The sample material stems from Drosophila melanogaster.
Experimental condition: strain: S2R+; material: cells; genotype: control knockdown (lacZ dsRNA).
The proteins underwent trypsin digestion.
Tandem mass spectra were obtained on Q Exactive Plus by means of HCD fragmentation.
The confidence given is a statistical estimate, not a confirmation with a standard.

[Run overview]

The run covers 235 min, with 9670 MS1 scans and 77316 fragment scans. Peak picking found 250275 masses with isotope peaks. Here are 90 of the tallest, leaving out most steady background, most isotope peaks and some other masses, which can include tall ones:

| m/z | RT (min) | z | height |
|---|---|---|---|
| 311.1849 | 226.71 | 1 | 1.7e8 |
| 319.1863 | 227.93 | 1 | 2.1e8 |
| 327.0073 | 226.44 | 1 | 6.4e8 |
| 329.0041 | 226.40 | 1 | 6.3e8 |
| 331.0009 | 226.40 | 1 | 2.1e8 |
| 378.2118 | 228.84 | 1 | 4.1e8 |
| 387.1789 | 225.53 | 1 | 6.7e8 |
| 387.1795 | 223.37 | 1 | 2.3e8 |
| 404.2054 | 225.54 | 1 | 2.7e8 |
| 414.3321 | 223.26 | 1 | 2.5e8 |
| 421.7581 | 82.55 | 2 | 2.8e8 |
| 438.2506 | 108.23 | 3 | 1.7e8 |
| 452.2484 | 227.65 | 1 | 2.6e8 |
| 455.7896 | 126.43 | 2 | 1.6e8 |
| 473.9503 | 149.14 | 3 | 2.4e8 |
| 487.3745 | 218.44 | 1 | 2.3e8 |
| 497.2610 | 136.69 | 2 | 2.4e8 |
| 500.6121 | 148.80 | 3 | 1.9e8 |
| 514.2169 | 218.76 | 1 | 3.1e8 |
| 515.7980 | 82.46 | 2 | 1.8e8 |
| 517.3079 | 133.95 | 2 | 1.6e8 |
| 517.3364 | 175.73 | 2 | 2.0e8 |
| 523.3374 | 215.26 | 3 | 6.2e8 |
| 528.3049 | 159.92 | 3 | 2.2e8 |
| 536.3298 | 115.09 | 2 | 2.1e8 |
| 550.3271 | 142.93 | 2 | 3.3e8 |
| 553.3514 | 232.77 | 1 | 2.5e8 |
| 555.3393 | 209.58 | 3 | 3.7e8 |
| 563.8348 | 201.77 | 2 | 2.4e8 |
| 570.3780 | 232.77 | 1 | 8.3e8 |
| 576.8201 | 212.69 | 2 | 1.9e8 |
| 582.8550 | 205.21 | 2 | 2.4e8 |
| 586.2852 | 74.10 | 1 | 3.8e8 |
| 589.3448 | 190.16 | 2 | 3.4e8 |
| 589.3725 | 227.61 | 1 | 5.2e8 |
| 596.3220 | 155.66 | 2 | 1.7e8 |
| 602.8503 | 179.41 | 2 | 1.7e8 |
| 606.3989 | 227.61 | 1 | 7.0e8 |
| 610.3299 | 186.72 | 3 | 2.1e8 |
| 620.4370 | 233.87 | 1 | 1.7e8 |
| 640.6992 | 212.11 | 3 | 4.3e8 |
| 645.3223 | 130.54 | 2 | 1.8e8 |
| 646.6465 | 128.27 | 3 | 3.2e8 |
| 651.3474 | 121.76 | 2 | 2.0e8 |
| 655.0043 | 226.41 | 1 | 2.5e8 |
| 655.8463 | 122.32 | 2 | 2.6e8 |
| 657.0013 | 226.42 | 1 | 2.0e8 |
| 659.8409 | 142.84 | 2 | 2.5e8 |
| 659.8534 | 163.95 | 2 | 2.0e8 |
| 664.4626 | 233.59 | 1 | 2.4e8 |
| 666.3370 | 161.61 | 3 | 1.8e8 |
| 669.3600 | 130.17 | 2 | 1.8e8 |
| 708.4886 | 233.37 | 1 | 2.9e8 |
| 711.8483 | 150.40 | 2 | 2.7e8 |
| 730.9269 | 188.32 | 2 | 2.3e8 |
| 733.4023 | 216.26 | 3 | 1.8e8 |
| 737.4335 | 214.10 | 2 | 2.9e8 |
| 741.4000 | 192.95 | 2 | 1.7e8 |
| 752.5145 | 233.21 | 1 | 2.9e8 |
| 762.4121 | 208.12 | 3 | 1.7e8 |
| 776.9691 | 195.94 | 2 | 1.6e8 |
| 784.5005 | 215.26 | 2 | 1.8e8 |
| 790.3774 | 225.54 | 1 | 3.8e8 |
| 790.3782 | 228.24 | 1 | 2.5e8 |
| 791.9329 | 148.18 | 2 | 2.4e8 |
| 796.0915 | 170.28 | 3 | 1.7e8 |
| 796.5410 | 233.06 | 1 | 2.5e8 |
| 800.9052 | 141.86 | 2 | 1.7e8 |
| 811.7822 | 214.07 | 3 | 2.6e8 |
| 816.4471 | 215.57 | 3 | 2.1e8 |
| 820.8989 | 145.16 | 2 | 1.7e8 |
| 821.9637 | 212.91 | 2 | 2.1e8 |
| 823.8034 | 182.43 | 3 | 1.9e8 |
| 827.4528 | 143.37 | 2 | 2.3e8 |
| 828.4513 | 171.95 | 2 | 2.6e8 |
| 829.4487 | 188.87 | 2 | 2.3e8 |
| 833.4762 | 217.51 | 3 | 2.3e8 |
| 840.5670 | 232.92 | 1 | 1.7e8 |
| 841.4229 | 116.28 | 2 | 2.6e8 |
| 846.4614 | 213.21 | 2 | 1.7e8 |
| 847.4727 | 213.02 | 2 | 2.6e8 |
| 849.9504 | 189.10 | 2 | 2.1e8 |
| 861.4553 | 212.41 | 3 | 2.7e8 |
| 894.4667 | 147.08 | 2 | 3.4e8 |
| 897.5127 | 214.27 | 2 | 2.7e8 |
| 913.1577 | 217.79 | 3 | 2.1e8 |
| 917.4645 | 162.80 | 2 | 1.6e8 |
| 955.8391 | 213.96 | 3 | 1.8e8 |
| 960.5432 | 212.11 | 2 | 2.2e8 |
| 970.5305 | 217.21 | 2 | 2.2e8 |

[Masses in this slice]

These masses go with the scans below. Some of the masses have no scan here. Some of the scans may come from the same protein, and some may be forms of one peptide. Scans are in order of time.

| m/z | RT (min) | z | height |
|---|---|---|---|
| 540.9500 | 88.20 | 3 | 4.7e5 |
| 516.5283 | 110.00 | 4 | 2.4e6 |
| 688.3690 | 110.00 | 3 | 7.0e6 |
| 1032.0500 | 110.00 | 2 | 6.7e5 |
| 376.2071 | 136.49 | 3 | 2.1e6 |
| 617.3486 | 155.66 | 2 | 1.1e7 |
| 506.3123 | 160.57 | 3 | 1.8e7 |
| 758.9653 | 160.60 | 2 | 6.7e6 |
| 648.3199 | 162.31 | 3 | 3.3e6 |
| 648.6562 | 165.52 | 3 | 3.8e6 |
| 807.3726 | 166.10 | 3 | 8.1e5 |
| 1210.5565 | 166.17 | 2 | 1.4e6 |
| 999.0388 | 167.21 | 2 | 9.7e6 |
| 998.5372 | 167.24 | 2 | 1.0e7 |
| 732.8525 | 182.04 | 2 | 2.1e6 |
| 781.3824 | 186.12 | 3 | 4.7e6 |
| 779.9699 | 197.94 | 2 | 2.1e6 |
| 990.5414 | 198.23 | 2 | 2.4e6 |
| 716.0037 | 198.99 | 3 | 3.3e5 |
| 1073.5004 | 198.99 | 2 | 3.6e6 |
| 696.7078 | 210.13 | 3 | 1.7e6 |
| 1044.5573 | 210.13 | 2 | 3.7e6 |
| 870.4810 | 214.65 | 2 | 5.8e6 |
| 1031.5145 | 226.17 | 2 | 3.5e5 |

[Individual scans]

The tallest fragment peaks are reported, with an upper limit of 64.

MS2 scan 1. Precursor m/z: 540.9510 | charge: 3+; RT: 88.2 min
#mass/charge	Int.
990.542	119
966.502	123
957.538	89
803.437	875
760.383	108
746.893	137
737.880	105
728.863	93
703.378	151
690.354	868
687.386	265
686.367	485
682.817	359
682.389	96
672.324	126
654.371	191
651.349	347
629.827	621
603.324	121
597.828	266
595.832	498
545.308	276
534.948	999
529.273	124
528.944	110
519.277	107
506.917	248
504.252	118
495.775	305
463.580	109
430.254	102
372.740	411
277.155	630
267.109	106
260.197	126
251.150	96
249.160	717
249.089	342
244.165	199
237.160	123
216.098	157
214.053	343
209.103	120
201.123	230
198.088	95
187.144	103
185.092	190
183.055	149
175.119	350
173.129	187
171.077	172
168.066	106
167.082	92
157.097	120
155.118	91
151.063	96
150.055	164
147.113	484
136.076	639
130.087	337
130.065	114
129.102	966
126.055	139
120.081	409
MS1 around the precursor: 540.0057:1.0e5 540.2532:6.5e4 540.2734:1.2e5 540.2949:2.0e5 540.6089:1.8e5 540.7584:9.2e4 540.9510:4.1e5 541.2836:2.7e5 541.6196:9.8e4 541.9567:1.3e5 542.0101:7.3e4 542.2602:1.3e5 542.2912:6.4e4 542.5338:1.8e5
Identified fragments: y1 +K 147.113; y2 +I 260.197; y6 2+ 372.740; y7 2+ +D 430.254; y8 +M 990.542; y8 2+ 495.775; y9 2+ +V 545.308; y10 2+ +T 595.832; y12 2+ +SQ 703.378; y13 2+ +S 746.893; b2 +QS 216.098; y1-H2O 129.102; y1-NH3 130.087; y11-NH3 2+ 651.349; b2-H2O 198.088; b12-H2O 2+ 672.324; b13-H2O 2+ 728.863; p-H2O 3+ 534.948
Interpretation: QSSQTVMDNRLTIK
Confidence in the match: almost certain, 99%
Protein: RE63961p (CG8793-RA, B7FNQ9)

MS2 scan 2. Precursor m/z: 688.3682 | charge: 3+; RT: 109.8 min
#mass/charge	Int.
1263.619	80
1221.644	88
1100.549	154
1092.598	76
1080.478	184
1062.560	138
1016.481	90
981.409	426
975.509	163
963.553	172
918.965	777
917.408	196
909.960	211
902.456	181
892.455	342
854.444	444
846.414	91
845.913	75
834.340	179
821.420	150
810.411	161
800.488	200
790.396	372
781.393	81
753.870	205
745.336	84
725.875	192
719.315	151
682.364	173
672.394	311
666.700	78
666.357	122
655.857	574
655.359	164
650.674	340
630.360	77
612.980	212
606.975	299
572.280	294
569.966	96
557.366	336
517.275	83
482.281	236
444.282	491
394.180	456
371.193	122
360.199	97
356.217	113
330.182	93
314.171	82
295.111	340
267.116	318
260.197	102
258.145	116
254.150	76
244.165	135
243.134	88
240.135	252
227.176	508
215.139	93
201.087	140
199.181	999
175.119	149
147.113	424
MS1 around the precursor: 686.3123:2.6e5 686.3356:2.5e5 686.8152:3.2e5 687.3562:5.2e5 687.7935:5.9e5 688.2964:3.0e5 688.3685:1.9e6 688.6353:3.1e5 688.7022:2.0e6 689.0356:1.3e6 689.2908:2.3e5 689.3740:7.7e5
Identified fragments: y1 +K 147.113; y2 +I 260.197; y4 +PS 444.282; y5 +I 557.366; y6 +D 672.394; y7 +K 800.488; y8 +Y 963.553; y8 2+ 482.281; y9 +E 1092.598; y10 +E 1221.644; y12 2+ +TQ 725.875; y13 2+ +E 790.396; y14 2+ +K 854.444; y14 3+ 569.966; y15 2+ +E 918.965; y15 3+ 612.980; y16 2+ +L 975.509; y16 3+ 650.674; b2 +LL 227.176; b3 +E 356.217; b9 1100.549; b10 +Y 1263.619; b12 2+ +KD 753.870; b13 2+ +I 810.411; b15 2+ +PS 902.456; y13-H2O 2+ 781.393; y15-H2O 2+ 909.960; a2 199.181; p-H2O 3+ 682.364; int LE-CO 215.139; int EK-H2O 240.135; int LE 243.134; int EK 258.145
Interpretation: LLEKETQEEYKDIPSIK
Confidence in the match: almost certain, 99%
Protein: RE63961p (CG8793-RA, B7FNQ9)
Apparently also in the isolation window: AEIGIAMGSGTAVAK [z=2] - b2 201.087; b3 314.171; b4 371.193; y9 821.420; y10 892.455; y12 1062.560

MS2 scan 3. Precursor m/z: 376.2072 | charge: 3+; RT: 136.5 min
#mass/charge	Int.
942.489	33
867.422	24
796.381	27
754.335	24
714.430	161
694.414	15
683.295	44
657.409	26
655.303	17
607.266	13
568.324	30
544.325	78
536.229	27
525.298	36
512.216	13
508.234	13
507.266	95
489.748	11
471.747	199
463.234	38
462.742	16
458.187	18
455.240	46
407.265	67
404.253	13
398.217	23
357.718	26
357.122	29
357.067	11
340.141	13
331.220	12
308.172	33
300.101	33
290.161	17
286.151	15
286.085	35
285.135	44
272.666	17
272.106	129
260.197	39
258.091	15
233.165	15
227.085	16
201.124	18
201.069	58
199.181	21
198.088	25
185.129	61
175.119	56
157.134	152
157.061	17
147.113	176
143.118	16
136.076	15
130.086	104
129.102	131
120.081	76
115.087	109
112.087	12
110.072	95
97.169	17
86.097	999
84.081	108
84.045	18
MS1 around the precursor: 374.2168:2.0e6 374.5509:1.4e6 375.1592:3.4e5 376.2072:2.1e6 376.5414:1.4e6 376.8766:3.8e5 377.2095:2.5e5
Identified fragments: y1 +K 147.113; y2 +I 260.197; y3 +F 407.265; y4 +H 544.325; y4 2+ 272.666; y5 +L 657.409; y6 +G 714.430; y6 2+ 357.718; y7 +C(nem) 942.489; y7 2+ 471.747; y8 2+ +A 507.266; b2 +LA 185.129; b7 867.422; y1-H2O 129.102; y1-NH3 130.086; y7-NH3 2+ 463.234; a2 157.134; int C(nem)G-CO 258.091; int AC(nem)-CO 272.106; int HF 285.135; int C(nem)G 286.085; int AC(nem) 300.101; int GLH 308.172; int AC(nem)G 357.122; int LHF 398.217; int GLHF 455.240; int C(nem)GLH 536.229; immonium K-NH3 84.081; immonium L/I 86.097; immonium H 110.072; immonium F 120.081
Interpretation: LAC(nem)GLHFIK
Confidence in the match: almost certain, 99%
Protein: RE63961p (CG8793-RA, B7FNQ9)

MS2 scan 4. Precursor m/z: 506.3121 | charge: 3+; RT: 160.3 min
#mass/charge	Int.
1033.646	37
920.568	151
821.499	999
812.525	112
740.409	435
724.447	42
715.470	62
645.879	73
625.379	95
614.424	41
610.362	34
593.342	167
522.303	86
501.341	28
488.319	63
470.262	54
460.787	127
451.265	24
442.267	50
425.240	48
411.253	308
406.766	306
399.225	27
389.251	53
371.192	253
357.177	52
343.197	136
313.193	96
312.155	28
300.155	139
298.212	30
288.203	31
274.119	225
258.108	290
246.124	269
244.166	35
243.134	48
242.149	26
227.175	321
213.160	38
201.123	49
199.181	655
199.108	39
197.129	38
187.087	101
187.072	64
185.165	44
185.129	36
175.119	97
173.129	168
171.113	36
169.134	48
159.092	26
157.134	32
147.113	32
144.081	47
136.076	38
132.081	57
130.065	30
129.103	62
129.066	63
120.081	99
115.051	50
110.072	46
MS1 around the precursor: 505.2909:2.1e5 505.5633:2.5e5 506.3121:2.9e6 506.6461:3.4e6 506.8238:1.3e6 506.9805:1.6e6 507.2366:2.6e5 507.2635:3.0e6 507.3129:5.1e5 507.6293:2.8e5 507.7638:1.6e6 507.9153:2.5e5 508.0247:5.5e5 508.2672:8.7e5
Identified fragments: y1 +R 175.119; y2 +L 288.203; y3 +T 389.251; y4 +V 488.319; y5 +H 625.379; y5 2+ 313.193; y6 +V 724.447; y7 +P 821.499; y7 2+ 411.253; y8 +V 920.568; y8 2+ 460.787; y9 +I 1033.646; y11 2+ +GE 610.362; y12 2+ +A 645.879; b2 +LL 227.175; b3 +A 298.212; a2 199.181; int AG 129.066; int LA-CO 157.134; int VP-CO 169.134; int LA 185.129; int IV-CO 185.165; int GE 187.072; int VP 197.129; int IV 213.160; int LAG 242.149; int EI 243.134; int AGE 258.108; int GEI 300.155; int LAGE 371.192; int HVTL 451.265; immonium H 110.072
Interpretation: LLAGEIVPVHVTLR
Confidence in the match: almost certain, 99%
Protein: RE63961p (CG8793-RA, B7FNQ9)
Apparently also in the isolation window: SLPTLLQLK [z=2] - y1 147.113; b2 201.123; b4 399.225; y4 501.341; y5 614.424; y6 715.470; y7 812.525

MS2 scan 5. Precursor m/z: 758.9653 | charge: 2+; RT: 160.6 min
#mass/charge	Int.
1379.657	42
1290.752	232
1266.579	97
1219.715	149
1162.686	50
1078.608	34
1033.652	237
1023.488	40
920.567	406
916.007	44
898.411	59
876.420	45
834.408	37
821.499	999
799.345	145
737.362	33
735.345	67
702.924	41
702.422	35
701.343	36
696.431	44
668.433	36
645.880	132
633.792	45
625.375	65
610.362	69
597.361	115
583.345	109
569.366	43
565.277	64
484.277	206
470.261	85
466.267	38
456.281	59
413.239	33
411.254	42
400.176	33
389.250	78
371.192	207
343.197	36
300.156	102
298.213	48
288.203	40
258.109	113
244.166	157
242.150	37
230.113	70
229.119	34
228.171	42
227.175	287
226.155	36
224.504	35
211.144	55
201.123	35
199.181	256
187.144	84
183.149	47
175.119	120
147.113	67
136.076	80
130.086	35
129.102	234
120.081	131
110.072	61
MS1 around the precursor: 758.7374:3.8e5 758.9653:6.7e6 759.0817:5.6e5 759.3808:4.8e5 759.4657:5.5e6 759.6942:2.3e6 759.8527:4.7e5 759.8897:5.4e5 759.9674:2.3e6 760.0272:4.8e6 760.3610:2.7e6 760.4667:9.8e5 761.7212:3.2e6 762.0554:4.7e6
Same neutral mass as scan 4, at another charge and at about the same time. The peaks in common include scan 4's y3, y5, y7, y7 2+, y8, y9, y11 2+ and y12 2+.
Identified fragments: y1 +R 175.119; y2 +L 288.203; y3 +T 389.250; y5 +HV 625.375; y7 +PV 821.499; y7 2+ 411.254; y8 +V 920.567; y9 +I 1033.652; y10 +E 1162.686; y11 +G 1219.715; y11 2+ 610.362; y12 +A 1290.752; y12 2+ 645.880; y13 2+ +L 702.422; b2 +LL 227.175; b3 +A 298.213; b5 +GE 484.277; b6 +I 597.361; b7 +V 696.431; b5-H2O 466.267; a2 199.181; a5 456.281; a6 569.366; a7 668.433; int VT 201.123; int LAG 242.150; int AGE 258.109; int GEI 300.156; int LAGE 371.192; immonium H 110.072; y13 2+ 13C 702.924
Interpretation: LLAGEIVPVHVTLR
Confidence in the match: almost certain, 99%
Protein: RE63961p (CG8793-RA, B7FNQ9)

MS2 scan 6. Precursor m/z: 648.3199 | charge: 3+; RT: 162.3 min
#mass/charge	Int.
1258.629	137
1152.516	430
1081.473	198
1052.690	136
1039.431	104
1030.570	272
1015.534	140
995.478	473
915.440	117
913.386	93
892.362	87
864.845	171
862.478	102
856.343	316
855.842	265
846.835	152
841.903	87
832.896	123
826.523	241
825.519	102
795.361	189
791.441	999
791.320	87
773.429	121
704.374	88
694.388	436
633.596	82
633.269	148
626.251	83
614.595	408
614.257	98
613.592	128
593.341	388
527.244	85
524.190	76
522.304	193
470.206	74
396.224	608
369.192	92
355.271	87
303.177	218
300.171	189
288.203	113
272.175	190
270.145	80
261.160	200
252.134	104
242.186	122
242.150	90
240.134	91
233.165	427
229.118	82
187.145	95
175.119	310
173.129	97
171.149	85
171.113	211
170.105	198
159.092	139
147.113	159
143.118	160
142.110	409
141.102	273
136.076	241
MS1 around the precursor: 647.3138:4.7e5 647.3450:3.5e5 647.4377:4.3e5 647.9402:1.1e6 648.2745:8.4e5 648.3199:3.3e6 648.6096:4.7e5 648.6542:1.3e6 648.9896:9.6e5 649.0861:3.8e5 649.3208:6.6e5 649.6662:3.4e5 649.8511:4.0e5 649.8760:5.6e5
Identified fragments: y1 +R 175.119; y2 +L 288.203; y4 +SF 522.304; y5 +A 593.341; y6 +T 694.388; y7 +P 791.441; y7 2+ 396.224; y8 +A 862.478; y10 +PA 1030.570; y11 +C(nem) 1258.629; y15 2+ 841.903; y16 2+ +F 915.440; b2 +LF 261.160; b7 913.386; b9 +PA 1081.473; b10 +A 1152.516; y7-H2O 773.429; y15-H2O 2+ 832.896; a2 233.165; int PAA 240.134; int APT-H2O 252.134; int APT 270.145; int TGHC(nem) 524.190
Interpretation: LFETGHC(nem)PAAPTASFLR
Confidence in the match: almost certain, 99%
Protein: RE63961p (CG8793-RA, B7FNQ9)

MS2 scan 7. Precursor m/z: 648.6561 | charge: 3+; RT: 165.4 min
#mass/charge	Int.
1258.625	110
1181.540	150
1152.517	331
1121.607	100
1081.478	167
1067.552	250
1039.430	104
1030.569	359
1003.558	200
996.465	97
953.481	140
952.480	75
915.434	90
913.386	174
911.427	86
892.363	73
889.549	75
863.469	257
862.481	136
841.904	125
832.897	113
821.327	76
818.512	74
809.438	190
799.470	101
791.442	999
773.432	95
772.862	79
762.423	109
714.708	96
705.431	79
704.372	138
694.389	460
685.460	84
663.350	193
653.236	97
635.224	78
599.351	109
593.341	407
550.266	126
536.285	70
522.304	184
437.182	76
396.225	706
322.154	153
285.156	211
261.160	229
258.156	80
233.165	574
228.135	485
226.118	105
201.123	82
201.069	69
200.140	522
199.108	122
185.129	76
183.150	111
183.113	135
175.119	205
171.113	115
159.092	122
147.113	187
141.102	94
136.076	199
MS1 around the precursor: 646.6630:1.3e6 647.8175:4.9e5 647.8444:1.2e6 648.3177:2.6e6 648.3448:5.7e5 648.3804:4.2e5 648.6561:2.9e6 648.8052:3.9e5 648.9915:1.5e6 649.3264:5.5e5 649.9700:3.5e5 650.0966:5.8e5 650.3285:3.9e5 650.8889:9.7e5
Identified fragments: y1 +R 175.119; y4 +SFL 522.304; y5 +A 593.341; y6 +T 694.389; y7 +P 791.442; y7 2+ 396.225; y8 +A 862.481; y10 +PA 1030.569; y11 +C(nem) 1258.625; y15 2+ 841.904; y16 2+ +F 915.434; b2 +LF 261.160; b7 913.386; b9 +PA 1081.478; b10 +A 1152.517; y7-H2O 773.432; y15-H2O 2+ 832.897; a2 233.165; int PT-CO 171.113; int PT 199.108
Interpretation: LFETGHC(nem)PAAPTASFLR isolated at M+1
Confidence in the match: almost certain, 99%
Protein: RE63961p (CG8793-RA, B7FNQ9)

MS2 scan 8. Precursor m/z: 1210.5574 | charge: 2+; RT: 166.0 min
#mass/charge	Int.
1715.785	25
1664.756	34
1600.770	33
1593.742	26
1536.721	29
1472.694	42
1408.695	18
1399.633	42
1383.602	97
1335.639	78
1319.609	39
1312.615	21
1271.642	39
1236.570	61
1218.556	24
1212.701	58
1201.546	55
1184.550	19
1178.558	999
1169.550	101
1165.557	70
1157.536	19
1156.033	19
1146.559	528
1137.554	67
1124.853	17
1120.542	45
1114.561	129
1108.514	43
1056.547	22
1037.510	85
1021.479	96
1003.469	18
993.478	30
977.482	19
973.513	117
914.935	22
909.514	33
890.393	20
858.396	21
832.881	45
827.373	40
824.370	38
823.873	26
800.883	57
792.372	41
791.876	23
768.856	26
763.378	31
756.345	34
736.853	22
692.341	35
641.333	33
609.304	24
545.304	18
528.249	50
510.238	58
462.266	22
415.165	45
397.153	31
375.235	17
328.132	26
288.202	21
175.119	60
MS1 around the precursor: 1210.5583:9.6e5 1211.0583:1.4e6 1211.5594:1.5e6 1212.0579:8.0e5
Identified fragments: y1 +R 175.119; y2 +L 288.202; y3 +S 375.235; y4 +S 462.266; y7 +AMM(diox) 827.373; y9 +PL 1037.510; y10 +M(ox) 1184.550; y11 +Q 1312.615; y12 +S 1399.633; y13 2+ +H 768.856; y15 2+ +DQ 890.393; y17 2+ +LL 1003.469; b2 +C(nem)V 328.132; b3 +S 415.165; b4 +L 528.249; b5 +L 641.333; b8 +DQH 1021.479; b9 +S 1108.514; b10 +Q 1236.570; b11 +M(ox) 1383.602; b13 +PL 1593.742; b14 +A 1664.756; b14 2+ 832.881; y10-CH4SO 1120.542; y12-CH4SO 1335.639; y13-CH4SO 1472.694; y13-CH4SO 2+ 736.853; y15-CH4SO 1715.785; y15-CH4SO 2+ 858.396; b3-H2O 397.153; b4-H2O 510.238; b10-H2O 1218.556; b11-CH4SO 1319.609; b14-CH4SO 1600.770; b14-NH3 2+ 824.370; a8 993.478; p-CH4SO 2+ 1178.558; p-H2O 2+ 1201.546
Interpretation: C(nem)VSLLDQHSQM(ox)PLAMM(diox)SSLR
Confidence in the match: about even, 50%
Could also be: C(nem)VSLLDQHSQM(ox)PLAM(diox)MSSLR, about even, 40%
The site of the modification is ambiguous.
Protein: RE63961p (CG8793-RA, B7FNQ9)

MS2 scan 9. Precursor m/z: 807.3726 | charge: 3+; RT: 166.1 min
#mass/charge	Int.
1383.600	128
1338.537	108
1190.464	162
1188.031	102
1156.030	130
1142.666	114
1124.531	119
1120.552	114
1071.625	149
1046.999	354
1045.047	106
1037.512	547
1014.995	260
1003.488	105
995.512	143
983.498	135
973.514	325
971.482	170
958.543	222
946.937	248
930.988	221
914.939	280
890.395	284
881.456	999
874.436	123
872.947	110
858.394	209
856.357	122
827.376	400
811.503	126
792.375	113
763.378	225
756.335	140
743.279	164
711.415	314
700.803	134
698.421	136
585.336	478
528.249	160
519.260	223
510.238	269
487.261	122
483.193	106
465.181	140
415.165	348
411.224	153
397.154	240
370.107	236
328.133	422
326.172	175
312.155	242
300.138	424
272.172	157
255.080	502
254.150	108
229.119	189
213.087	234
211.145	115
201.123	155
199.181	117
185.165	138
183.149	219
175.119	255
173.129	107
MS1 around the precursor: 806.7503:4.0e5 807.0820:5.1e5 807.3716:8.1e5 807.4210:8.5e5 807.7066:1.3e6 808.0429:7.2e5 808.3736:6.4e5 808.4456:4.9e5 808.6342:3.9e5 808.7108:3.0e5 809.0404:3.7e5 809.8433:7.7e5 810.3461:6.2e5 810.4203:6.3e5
Identified fragments: y1 +R 175.119; y6 756.335; y7 +A 827.376; y9 +PL 1037.512; y9 2+ 519.260; y15 2+ 890.395; y16 2+ +L 946.937; y17 2+ +L 1003.488; y18 2+ +S 1046.999; b2 +C(nem)V 328.133; b3 +S 415.165; b4 +L 528.249; b11 1383.600; y10-CH4SO 1120.552; y15-CH4SO 2+ 858.394; y16-CH4SO 2+ 914.939; y17-CH4SO 2+ 971.482; y18-CH4SO 2+ 1014.995; b3-H2O 397.154; b4-H2O 510.238; a2 300.138
Interpretation: C(nem)VSLLDQHSQM(ox)PLAMM(diox)SSLR
Confidence in the match: less likely, 25%
Could also be: C(nem)VSLLDQHSQM(ox)PLAM(diox)MSSLR, less likely, 15%
The site of the modification is ambiguous.
Protein: RE63961p (CG8793-RA, B7FNQ9), if the peptide is right

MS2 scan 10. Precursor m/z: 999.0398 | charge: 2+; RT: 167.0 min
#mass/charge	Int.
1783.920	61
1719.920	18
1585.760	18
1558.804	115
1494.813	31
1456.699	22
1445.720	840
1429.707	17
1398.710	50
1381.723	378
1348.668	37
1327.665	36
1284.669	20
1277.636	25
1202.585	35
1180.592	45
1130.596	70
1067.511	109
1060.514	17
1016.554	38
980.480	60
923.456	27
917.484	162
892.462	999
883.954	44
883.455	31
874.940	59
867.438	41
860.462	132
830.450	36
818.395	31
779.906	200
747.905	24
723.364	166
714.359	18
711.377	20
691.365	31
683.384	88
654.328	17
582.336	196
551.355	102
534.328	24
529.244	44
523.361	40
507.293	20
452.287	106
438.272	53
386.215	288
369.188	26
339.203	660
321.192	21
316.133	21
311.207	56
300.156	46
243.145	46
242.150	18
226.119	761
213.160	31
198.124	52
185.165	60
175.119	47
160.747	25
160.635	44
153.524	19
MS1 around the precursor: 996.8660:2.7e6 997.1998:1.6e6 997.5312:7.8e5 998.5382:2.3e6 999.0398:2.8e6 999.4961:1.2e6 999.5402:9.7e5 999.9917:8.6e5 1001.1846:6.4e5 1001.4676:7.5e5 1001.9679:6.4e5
Identified fragments: y1 +R 175.119; y3 +PN 386.215; y5 +PV 582.336; y6 +T 683.384; y7 +F 830.450; y8 +S 917.484; y9 +V 1016.554; y10 +N 1130.596; y11 +M(ox) 1277.636; y12 +A 1348.668; y13 +P 1445.720; y13 2+ 723.364; y14 +L 1558.804; y14 2+ 779.906; y16 +PQ 1783.920; y16 2+ 892.462; b2 +LV 213.160; b4 +PQ 438.272; b5 +L 551.355; y3-NH3 369.188; y12-CH4SO 1284.669; y13-CH4SO 1381.723; y13-CH4SO 2+ 691.365; y13-H2O 2+ 714.359; y14-CH4SO 1494.813; y14-CH4SO 2+ 747.905; y16-CH4SO 1719.920; y16-CH4SO 2+ 860.462; y16-H2O 2+ 883.455; y16-NH3 2+ 883.954; b5-NH3 534.328; a2 185.165; a5 523.361; int PQ-CO 198.124; int PQ 226.119; int QL 242.150; int PAM(ox) 316.133; int PQL 339.203; int PQLPA 507.293; int PAM(ox)NV 529.244; int PQLPAM(ox) 654.328
Interpretation: LVPQLPAM(ox)NVSFTPVPNR isolated at M+1
Confidence in the match: almost certain, 99%
Protein: RE63961p (CG8793-RA, B7FNQ9)

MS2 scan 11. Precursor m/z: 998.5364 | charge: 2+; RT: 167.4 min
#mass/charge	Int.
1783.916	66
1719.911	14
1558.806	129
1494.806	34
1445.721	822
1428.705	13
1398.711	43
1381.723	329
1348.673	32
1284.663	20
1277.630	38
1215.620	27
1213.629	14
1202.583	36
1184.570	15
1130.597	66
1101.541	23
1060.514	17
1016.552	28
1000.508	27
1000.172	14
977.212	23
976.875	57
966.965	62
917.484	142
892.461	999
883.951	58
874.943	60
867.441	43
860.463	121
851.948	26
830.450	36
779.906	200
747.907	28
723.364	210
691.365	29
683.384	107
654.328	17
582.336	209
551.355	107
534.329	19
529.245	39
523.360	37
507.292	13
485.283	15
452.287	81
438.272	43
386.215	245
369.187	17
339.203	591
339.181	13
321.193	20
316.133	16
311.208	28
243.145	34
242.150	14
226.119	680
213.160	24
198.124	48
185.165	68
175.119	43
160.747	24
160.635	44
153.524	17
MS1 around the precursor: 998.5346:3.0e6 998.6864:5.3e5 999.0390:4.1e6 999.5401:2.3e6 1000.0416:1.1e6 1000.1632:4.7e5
Identified fragments: y1 +R 175.119; y3 +PN 386.215; y4 +V 485.283; y5 +P 582.336; y6 +T 683.384; y7 +F 830.450; y8 +S 917.484; y9 +V 1016.552; y10 +N 1130.597; y11 +M(ox) 1277.630; y12 +A 1348.673; y13 +P 1445.721; y13 2+ 723.364; y14 +L 1558.806; y14 2+ 779.906; y16 +PQ 1783.916; y16 2+ 892.461; b2 +LV 213.160; b4 +PQ 438.272; b5 +L 551.355; y3-NH3 369.187; y11-CH4SO 1213.629; y12-CH4SO 1284.663; y13-CH4SO 1381.723; y13-NH3 1428.705; y13-CH4SO 2+ 691.365; y14-CH4SO 1494.806; y14-CH4SO 2+ 747.907; y16-CH4SO 1719.911; y16-CH4SO 2+ 860.463; y16-NH3 2+ 883.951; b5-NH3 534.329; a2 185.165; a5 523.360; int PQ-CO 198.124; int PQ 226.119; int QL 242.150; int PAM(ox) 316.133; int PQL 339.203; int PQLPA 507.292; int PAM(ox)NV 529.245; int PQLPAM(ox) 654.328
Interpretation: LVPQLPAM(ox)NVSFTPVPNR
Confidence in the match: almost certain, 99%
Protein: RE63961p (CG8793-RA, B7FNQ9)

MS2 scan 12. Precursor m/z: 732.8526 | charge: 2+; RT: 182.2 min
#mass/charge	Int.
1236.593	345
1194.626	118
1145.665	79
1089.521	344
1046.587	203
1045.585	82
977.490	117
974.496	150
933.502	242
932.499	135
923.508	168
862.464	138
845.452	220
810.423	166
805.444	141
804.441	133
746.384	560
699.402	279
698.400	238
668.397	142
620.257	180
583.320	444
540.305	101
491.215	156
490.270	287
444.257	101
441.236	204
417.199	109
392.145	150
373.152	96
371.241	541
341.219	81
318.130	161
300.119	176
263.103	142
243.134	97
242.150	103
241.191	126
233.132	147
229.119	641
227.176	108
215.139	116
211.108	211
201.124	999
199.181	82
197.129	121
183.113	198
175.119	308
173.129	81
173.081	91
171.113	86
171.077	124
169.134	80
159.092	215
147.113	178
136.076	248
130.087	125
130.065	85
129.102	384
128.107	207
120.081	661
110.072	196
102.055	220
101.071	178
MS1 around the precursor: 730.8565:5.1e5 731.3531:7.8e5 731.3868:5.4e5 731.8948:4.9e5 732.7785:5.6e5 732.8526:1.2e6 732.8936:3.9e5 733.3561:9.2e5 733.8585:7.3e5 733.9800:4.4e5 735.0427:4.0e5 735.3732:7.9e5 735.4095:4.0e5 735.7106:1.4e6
Identified fragments: no ion series assigned
Interpretation: no confident match

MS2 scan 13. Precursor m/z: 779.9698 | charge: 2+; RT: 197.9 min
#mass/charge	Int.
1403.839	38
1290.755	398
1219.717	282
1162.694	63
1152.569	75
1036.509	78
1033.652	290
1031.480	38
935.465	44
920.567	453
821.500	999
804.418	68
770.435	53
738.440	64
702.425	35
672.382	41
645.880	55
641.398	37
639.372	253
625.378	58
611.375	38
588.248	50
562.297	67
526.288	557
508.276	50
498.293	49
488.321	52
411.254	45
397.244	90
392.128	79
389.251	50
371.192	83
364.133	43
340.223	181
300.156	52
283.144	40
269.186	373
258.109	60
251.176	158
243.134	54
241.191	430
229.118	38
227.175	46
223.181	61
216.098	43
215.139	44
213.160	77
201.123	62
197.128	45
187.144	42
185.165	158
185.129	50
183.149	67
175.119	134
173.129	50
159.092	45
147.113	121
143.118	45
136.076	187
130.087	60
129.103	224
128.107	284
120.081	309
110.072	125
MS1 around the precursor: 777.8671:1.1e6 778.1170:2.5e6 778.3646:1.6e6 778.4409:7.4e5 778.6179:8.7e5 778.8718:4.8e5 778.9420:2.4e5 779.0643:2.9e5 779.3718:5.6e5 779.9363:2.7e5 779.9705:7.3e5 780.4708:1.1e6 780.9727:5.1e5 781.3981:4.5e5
Compared with scan 5, this peptide measures about 42.01 Da heavier. The peaks in common include that scan's y7 2+, y8, y9, y10, y11, y12, y12 2+ and y13 2+. Shifted by that mass: that scan's b2 to 269.186, b3 to 340.223, b5 to 526.288, b6 to 639.372, b7 to 738.440.
Identified fragments: y1 +R 175.119; y3 +TL 389.251; y4 +V 488.321; y5 +H 625.378; y7 +PV 821.500; y7 2+ 411.254; y8 +V 920.567; y9 +I 1033.652; y10 +E 1162.694; y11 +G 1219.717; y12 +A 1290.755; y12 2+ 645.880; y13 +L 1403.839; y13 2+ 702.425; b2 +(ac)-LL 269.186; b3 +A 340.223; b4 +G 397.244; b5 +E 526.288; b6 +I 639.372; b7 +V 738.440; b2-H2O 251.176; b5-H2O 508.276; a1 128.107; a2 241.191; a5 498.293; a6 611.375; int VT-CO 173.129; int LA 185.129; int IV-CO 185.165; int TL-CO 187.144; int VP 197.128; int VT 201.123; int IV 213.160; int TL 215.139; int EI 243.134; int AGE 258.109; int GEI 300.156; int LAGE 371.192; immonium H 110.072
Interpretation: (ac)-LLAGEIVPVHVTLR
Confidence in the match: more likely than not, 80%
Protein: RE63961p (CG8793-RA, B7FNQ9), if the peptide is right

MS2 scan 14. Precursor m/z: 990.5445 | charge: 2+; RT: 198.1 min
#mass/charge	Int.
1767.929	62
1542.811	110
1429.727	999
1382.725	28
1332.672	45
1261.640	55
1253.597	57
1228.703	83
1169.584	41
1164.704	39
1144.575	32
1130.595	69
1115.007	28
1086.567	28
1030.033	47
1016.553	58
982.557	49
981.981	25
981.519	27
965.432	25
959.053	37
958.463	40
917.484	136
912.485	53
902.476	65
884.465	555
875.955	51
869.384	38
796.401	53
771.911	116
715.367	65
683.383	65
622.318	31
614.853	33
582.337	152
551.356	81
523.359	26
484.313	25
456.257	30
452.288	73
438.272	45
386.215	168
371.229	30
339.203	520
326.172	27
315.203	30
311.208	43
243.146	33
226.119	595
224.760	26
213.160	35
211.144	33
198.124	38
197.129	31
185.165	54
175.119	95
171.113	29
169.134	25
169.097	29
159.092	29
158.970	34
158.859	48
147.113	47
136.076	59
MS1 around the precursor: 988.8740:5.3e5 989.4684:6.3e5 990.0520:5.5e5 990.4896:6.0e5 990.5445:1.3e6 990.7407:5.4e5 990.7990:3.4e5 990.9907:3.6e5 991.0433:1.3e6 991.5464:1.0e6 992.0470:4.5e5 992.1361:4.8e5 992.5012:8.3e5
Against scan 11, this peptide measures about 15.98 Da lighter. The peaks in common include scan 11's b5, y1, y3, y5, y6, y8, y9 and y10. Shifted by that mass, divided by the ion's charge: that scan's y11 to 1261.640, y12 to 1332.672, y13 to 1429.727, y13 2+ to 715.367, y14 to 1542.811.
Identified fragments: y1 +R 175.119; y3 +PN 386.215; y5 +PV 582.337; y6 +T 683.383; y8 +SF 917.484; y9 +V 1016.553; y10 +N 1130.595; y11 +M 1261.640; y12 +A 1332.672; y13 +P 1429.727; y13 2+ 715.367; y14 +L 1542.811; y14 2+ 771.911; y16 +PQ 1767.929; y16 2+ 884.465; b2 +LV 213.160; b4 +PQ 438.272; b5 +L 551.356; y11-H2O 2+ 622.318; y16-NH3 2+ 875.955; a2 185.165; a5 523.359; int PA 169.097; int VP-CO 169.134; int VP 197.129; int PQ-CO 198.124; int LP 211.144; int PQ 226.119; int PQL 339.203
Interpretation: LVPQLPAMNVSFTPVPNR
Confidence in the match: almost certain, 99%
Protein: RE63961p (CG8793-RA, B7FNQ9)

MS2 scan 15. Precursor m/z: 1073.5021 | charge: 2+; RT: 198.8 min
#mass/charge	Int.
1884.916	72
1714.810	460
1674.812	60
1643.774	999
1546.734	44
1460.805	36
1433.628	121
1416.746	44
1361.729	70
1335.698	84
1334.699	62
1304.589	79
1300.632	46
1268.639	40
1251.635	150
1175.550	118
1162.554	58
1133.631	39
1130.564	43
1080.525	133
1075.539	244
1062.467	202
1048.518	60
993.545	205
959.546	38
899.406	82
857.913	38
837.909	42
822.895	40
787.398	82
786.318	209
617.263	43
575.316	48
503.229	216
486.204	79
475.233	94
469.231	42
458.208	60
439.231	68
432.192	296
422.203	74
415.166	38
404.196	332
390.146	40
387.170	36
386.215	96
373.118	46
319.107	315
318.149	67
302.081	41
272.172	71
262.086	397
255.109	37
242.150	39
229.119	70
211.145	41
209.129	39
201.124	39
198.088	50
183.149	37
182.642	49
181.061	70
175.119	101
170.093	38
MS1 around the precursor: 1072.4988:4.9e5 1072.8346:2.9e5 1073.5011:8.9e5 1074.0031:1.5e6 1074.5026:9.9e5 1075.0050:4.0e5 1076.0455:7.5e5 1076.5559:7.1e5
Identified fragments: y1 +R 175.119; y2 +P 272.172; y3 +N 386.215; y6 +GC(nem)D 786.318; y7 +L 899.406; y8 +Y 1062.467; y9 +I 1175.550; y10 +E 1304.589; y11 +E 1433.628; y12 +I 1546.734; y13 +P 1643.774; y14 +A 1714.810; y14 2+ 857.913; y16 +GI 1884.916; b2 +NM(ox) 262.086; b3 +G 319.107; b4 +I 432.192; b5 +A 503.229; b2-CH4SO 198.088; b3-CH4SO 255.109; b3-NH3 302.081; b4-NH3 415.166; b5-CH4SO 439.231; b5-NH3 486.204; a4 404.196; a5 475.233; int PI-CO 183.149; int PI 211.145; int GIA 242.150; int M(ox)GI 318.149; int PIEE 469.231
Interpretation: NM(ox)GIAPIEEIYLGC(nem)DNPR
Confidence in the match: almost certain, 99%
Protein: RE63961p (CG8793-RA, B7FNQ9)

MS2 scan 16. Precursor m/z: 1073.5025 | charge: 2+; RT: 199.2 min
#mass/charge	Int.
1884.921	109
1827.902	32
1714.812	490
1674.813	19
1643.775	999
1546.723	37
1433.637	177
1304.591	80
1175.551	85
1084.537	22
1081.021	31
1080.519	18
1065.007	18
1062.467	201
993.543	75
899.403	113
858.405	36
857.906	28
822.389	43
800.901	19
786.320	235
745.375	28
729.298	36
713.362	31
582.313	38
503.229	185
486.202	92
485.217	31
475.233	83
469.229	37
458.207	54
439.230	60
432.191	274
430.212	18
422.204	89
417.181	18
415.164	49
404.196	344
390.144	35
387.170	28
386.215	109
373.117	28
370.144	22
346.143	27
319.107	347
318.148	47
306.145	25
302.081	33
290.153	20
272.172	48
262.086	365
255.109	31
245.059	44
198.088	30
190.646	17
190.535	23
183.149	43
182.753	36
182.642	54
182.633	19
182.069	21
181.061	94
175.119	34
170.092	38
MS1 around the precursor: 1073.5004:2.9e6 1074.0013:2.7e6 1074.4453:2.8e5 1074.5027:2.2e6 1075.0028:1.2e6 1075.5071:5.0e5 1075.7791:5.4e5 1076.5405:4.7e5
Same precursor as scan 15 and at about the same time. Recurring here: scan 15's y9, y10, y11, y12, y13, y14, y14 2+ and y16.
Identified fragments: y1 +R 175.119; y2 +P 272.172; y3 +N 386.215; y5 +C(nem)D 729.298; y6 +G 786.320; y7 +L 899.403; y8 +Y 1062.467; y9 +I 1175.551; y10 +E 1304.591; y11 +E 1433.637; y12 +I 1546.723; y13 +P 1643.775; y13 2+ 822.389; y14 +A 1714.812; y14 2+ 857.906; y15 +I 1827.902; y16 +G 1884.921; b2 +NM(ox) 262.086; b3 +G 319.107; b4 +I 432.191; b5 +A 503.229; b7 +PI 713.362; b10 +EEI 1084.537; b2-CH4SO 198.088; b2-NH3 245.059; b3-CH4SO 255.109; b3-NH3 302.081; b4-NH3 415.164; b5-CH4SO 439.230; b5-H2O 485.217; b5-NH3 486.202; a4 404.196; a5 475.233; int M(ox)GI 318.148; int PIEE 469.229; int PIEEI 582.313; int PIEEIY 745.375; y14 2+ 13C 858.405
Interpretation: NM(ox)GIAPIEEIYLGC(nem)DNPR
Confidence in the match: almost certain, 99%
Protein: RE63961p (CG8793-RA, B7FNQ9)

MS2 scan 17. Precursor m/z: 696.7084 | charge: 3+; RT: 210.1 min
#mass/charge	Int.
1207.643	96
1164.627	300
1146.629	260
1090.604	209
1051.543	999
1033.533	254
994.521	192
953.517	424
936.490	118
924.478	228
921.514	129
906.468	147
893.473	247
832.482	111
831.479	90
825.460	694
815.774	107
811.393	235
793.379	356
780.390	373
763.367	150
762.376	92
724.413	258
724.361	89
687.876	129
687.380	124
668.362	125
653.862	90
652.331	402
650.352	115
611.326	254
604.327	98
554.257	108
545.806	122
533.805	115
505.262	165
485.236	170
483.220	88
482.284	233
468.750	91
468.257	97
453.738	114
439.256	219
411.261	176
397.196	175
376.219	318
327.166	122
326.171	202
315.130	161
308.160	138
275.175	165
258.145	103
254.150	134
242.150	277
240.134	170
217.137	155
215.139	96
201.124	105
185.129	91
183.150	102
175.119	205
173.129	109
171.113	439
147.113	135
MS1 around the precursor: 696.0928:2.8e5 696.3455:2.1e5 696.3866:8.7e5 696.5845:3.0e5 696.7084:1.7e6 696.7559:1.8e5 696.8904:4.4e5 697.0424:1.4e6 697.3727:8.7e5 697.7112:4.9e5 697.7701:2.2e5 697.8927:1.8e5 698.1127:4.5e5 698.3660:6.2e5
Identified fragments: y1 +K 147.113; y2 +Q 275.175; y3 +T 376.219; y4 +E 505.262; y5 +F 652.331; y6 +Q 780.390; y7 +L 893.473; y8 +T 994.521; y9 +G 1051.543; y10 +L 1164.627; b2 +VA 171.113; b3 +A 242.150; b6 +GAD 485.236; b9 +PAA 724.361; b10 +S 811.393; b11 +L 924.478; y2-NH3 258.145; y6-H2O 762.376; y6-NH3 763.367; y9-H2O 1033.533; b10-H2O 793.379; b11-H2O 906.468; int SL-CO 173.129; int SL 201.124; int TL 215.139; int PAA 240.134; int AGAD 315.130; int PAAS 327.166
Interpretation: VAAGADPAASLLGTLQFETQK
Confidence in the match: highly likely, 90%
Protein: RE63961p (CG8793-RA, B7FNQ9)

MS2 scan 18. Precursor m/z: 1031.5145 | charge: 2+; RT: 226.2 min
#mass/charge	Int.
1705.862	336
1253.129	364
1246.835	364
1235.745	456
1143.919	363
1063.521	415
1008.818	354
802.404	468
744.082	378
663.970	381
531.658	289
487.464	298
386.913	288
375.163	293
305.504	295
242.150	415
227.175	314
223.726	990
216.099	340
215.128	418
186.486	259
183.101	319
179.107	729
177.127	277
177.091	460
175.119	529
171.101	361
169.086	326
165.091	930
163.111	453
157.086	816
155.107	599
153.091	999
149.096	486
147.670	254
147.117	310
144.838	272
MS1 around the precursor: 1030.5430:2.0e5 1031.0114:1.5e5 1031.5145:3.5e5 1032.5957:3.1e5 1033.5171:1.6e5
Identified fragments: no ion series assigned
Interpretation: no reliable match

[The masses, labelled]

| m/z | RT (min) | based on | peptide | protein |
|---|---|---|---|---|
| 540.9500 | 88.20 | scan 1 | QSSQTVMDNRLTIK | RE63961p (B7FNQ9) |
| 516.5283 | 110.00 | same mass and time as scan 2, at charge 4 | LLEKETQEEYKDIPSIK | RE63961p (B7FNQ9) |
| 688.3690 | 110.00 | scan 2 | LLEKETQEEYKDIPSIK | RE63961p (B7FNQ9) |
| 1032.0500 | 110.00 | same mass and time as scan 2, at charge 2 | LLEKETQEEYKDIPSIK | RE63961p (B7FNQ9) |
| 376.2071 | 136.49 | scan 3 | LAC(nem)GLHFIK | RE63961p (B7FNQ9) |
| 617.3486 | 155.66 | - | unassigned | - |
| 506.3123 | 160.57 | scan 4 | LLAGEIVPVHVTLR | RE63961p (B7FNQ9) |
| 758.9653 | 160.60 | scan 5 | LLAGEIVPVHVTLR | RE63961p (B7FNQ9) |
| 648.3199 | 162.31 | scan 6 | LFETGHC(nem)PAAPTASFLR | RE63961p (B7FNQ9) |
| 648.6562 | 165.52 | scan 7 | LFETGHC(nem)PAAPTASFLR isolated at M+1 | RE63961p (B7FNQ9) |
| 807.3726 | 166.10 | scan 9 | C(nem)VSLLDQHSQM(ox)PLAMM(diox)SSLR (only a guess) | RE63961p (B7FNQ9), if the peptide is right |
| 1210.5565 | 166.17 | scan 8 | C(nem)VSLLDQHSQM(ox)PLAMM(diox)SSLR (site uncertain) | RE63961p (B7FNQ9) |
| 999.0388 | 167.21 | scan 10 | LVPQLPAM(ox)NVSFTPVPNR isolated at M+1 | RE63961p (B7FNQ9) |
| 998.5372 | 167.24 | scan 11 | LVPQLPAM(ox)NVSFTPVPNR | RE63961p (B7FNQ9) |
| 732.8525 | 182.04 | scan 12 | unassigned | - |
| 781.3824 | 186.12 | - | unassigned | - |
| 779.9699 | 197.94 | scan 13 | (ac)-LLAGEIVPVHVTLR (uncertain) | RE63961p (B7FNQ9), if the peptide is right |
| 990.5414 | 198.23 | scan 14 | LVPQLPAMNVSFTPVPNR | RE63961p (B7FNQ9) |
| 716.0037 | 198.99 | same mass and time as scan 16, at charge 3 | NM(ox)GIAPIEEIYLGC(nem)DNPR | RE63961p (B7FNQ9) |
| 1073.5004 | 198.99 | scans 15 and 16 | NM(ox)GIAPIEEIYLGC(nem)DNPR | RE63961p (B7FNQ9) |
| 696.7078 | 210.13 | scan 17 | VAAGADPAASLLGTLQFETQK | RE63961p (B7FNQ9) |
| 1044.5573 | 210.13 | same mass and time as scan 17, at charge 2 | VAAGADPAASLLGTLQFETQK | RE63961p (B7FNQ9) |
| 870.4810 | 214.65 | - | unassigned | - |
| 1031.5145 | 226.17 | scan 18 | unassigned | - |

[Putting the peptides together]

- Scans 1, 2, 3, 4, 5, 6, 7, 8, 10, 11, 14, 15, 16 and 17: 9 peptides of RE63961p (CG8793-RA, B7FNQ9). These scans cover residues 851-871, 879-962, 1130-1146, 1227-1235 and 1239-1255 of its 1319 residues. Scans 9 and 13 may belong here too.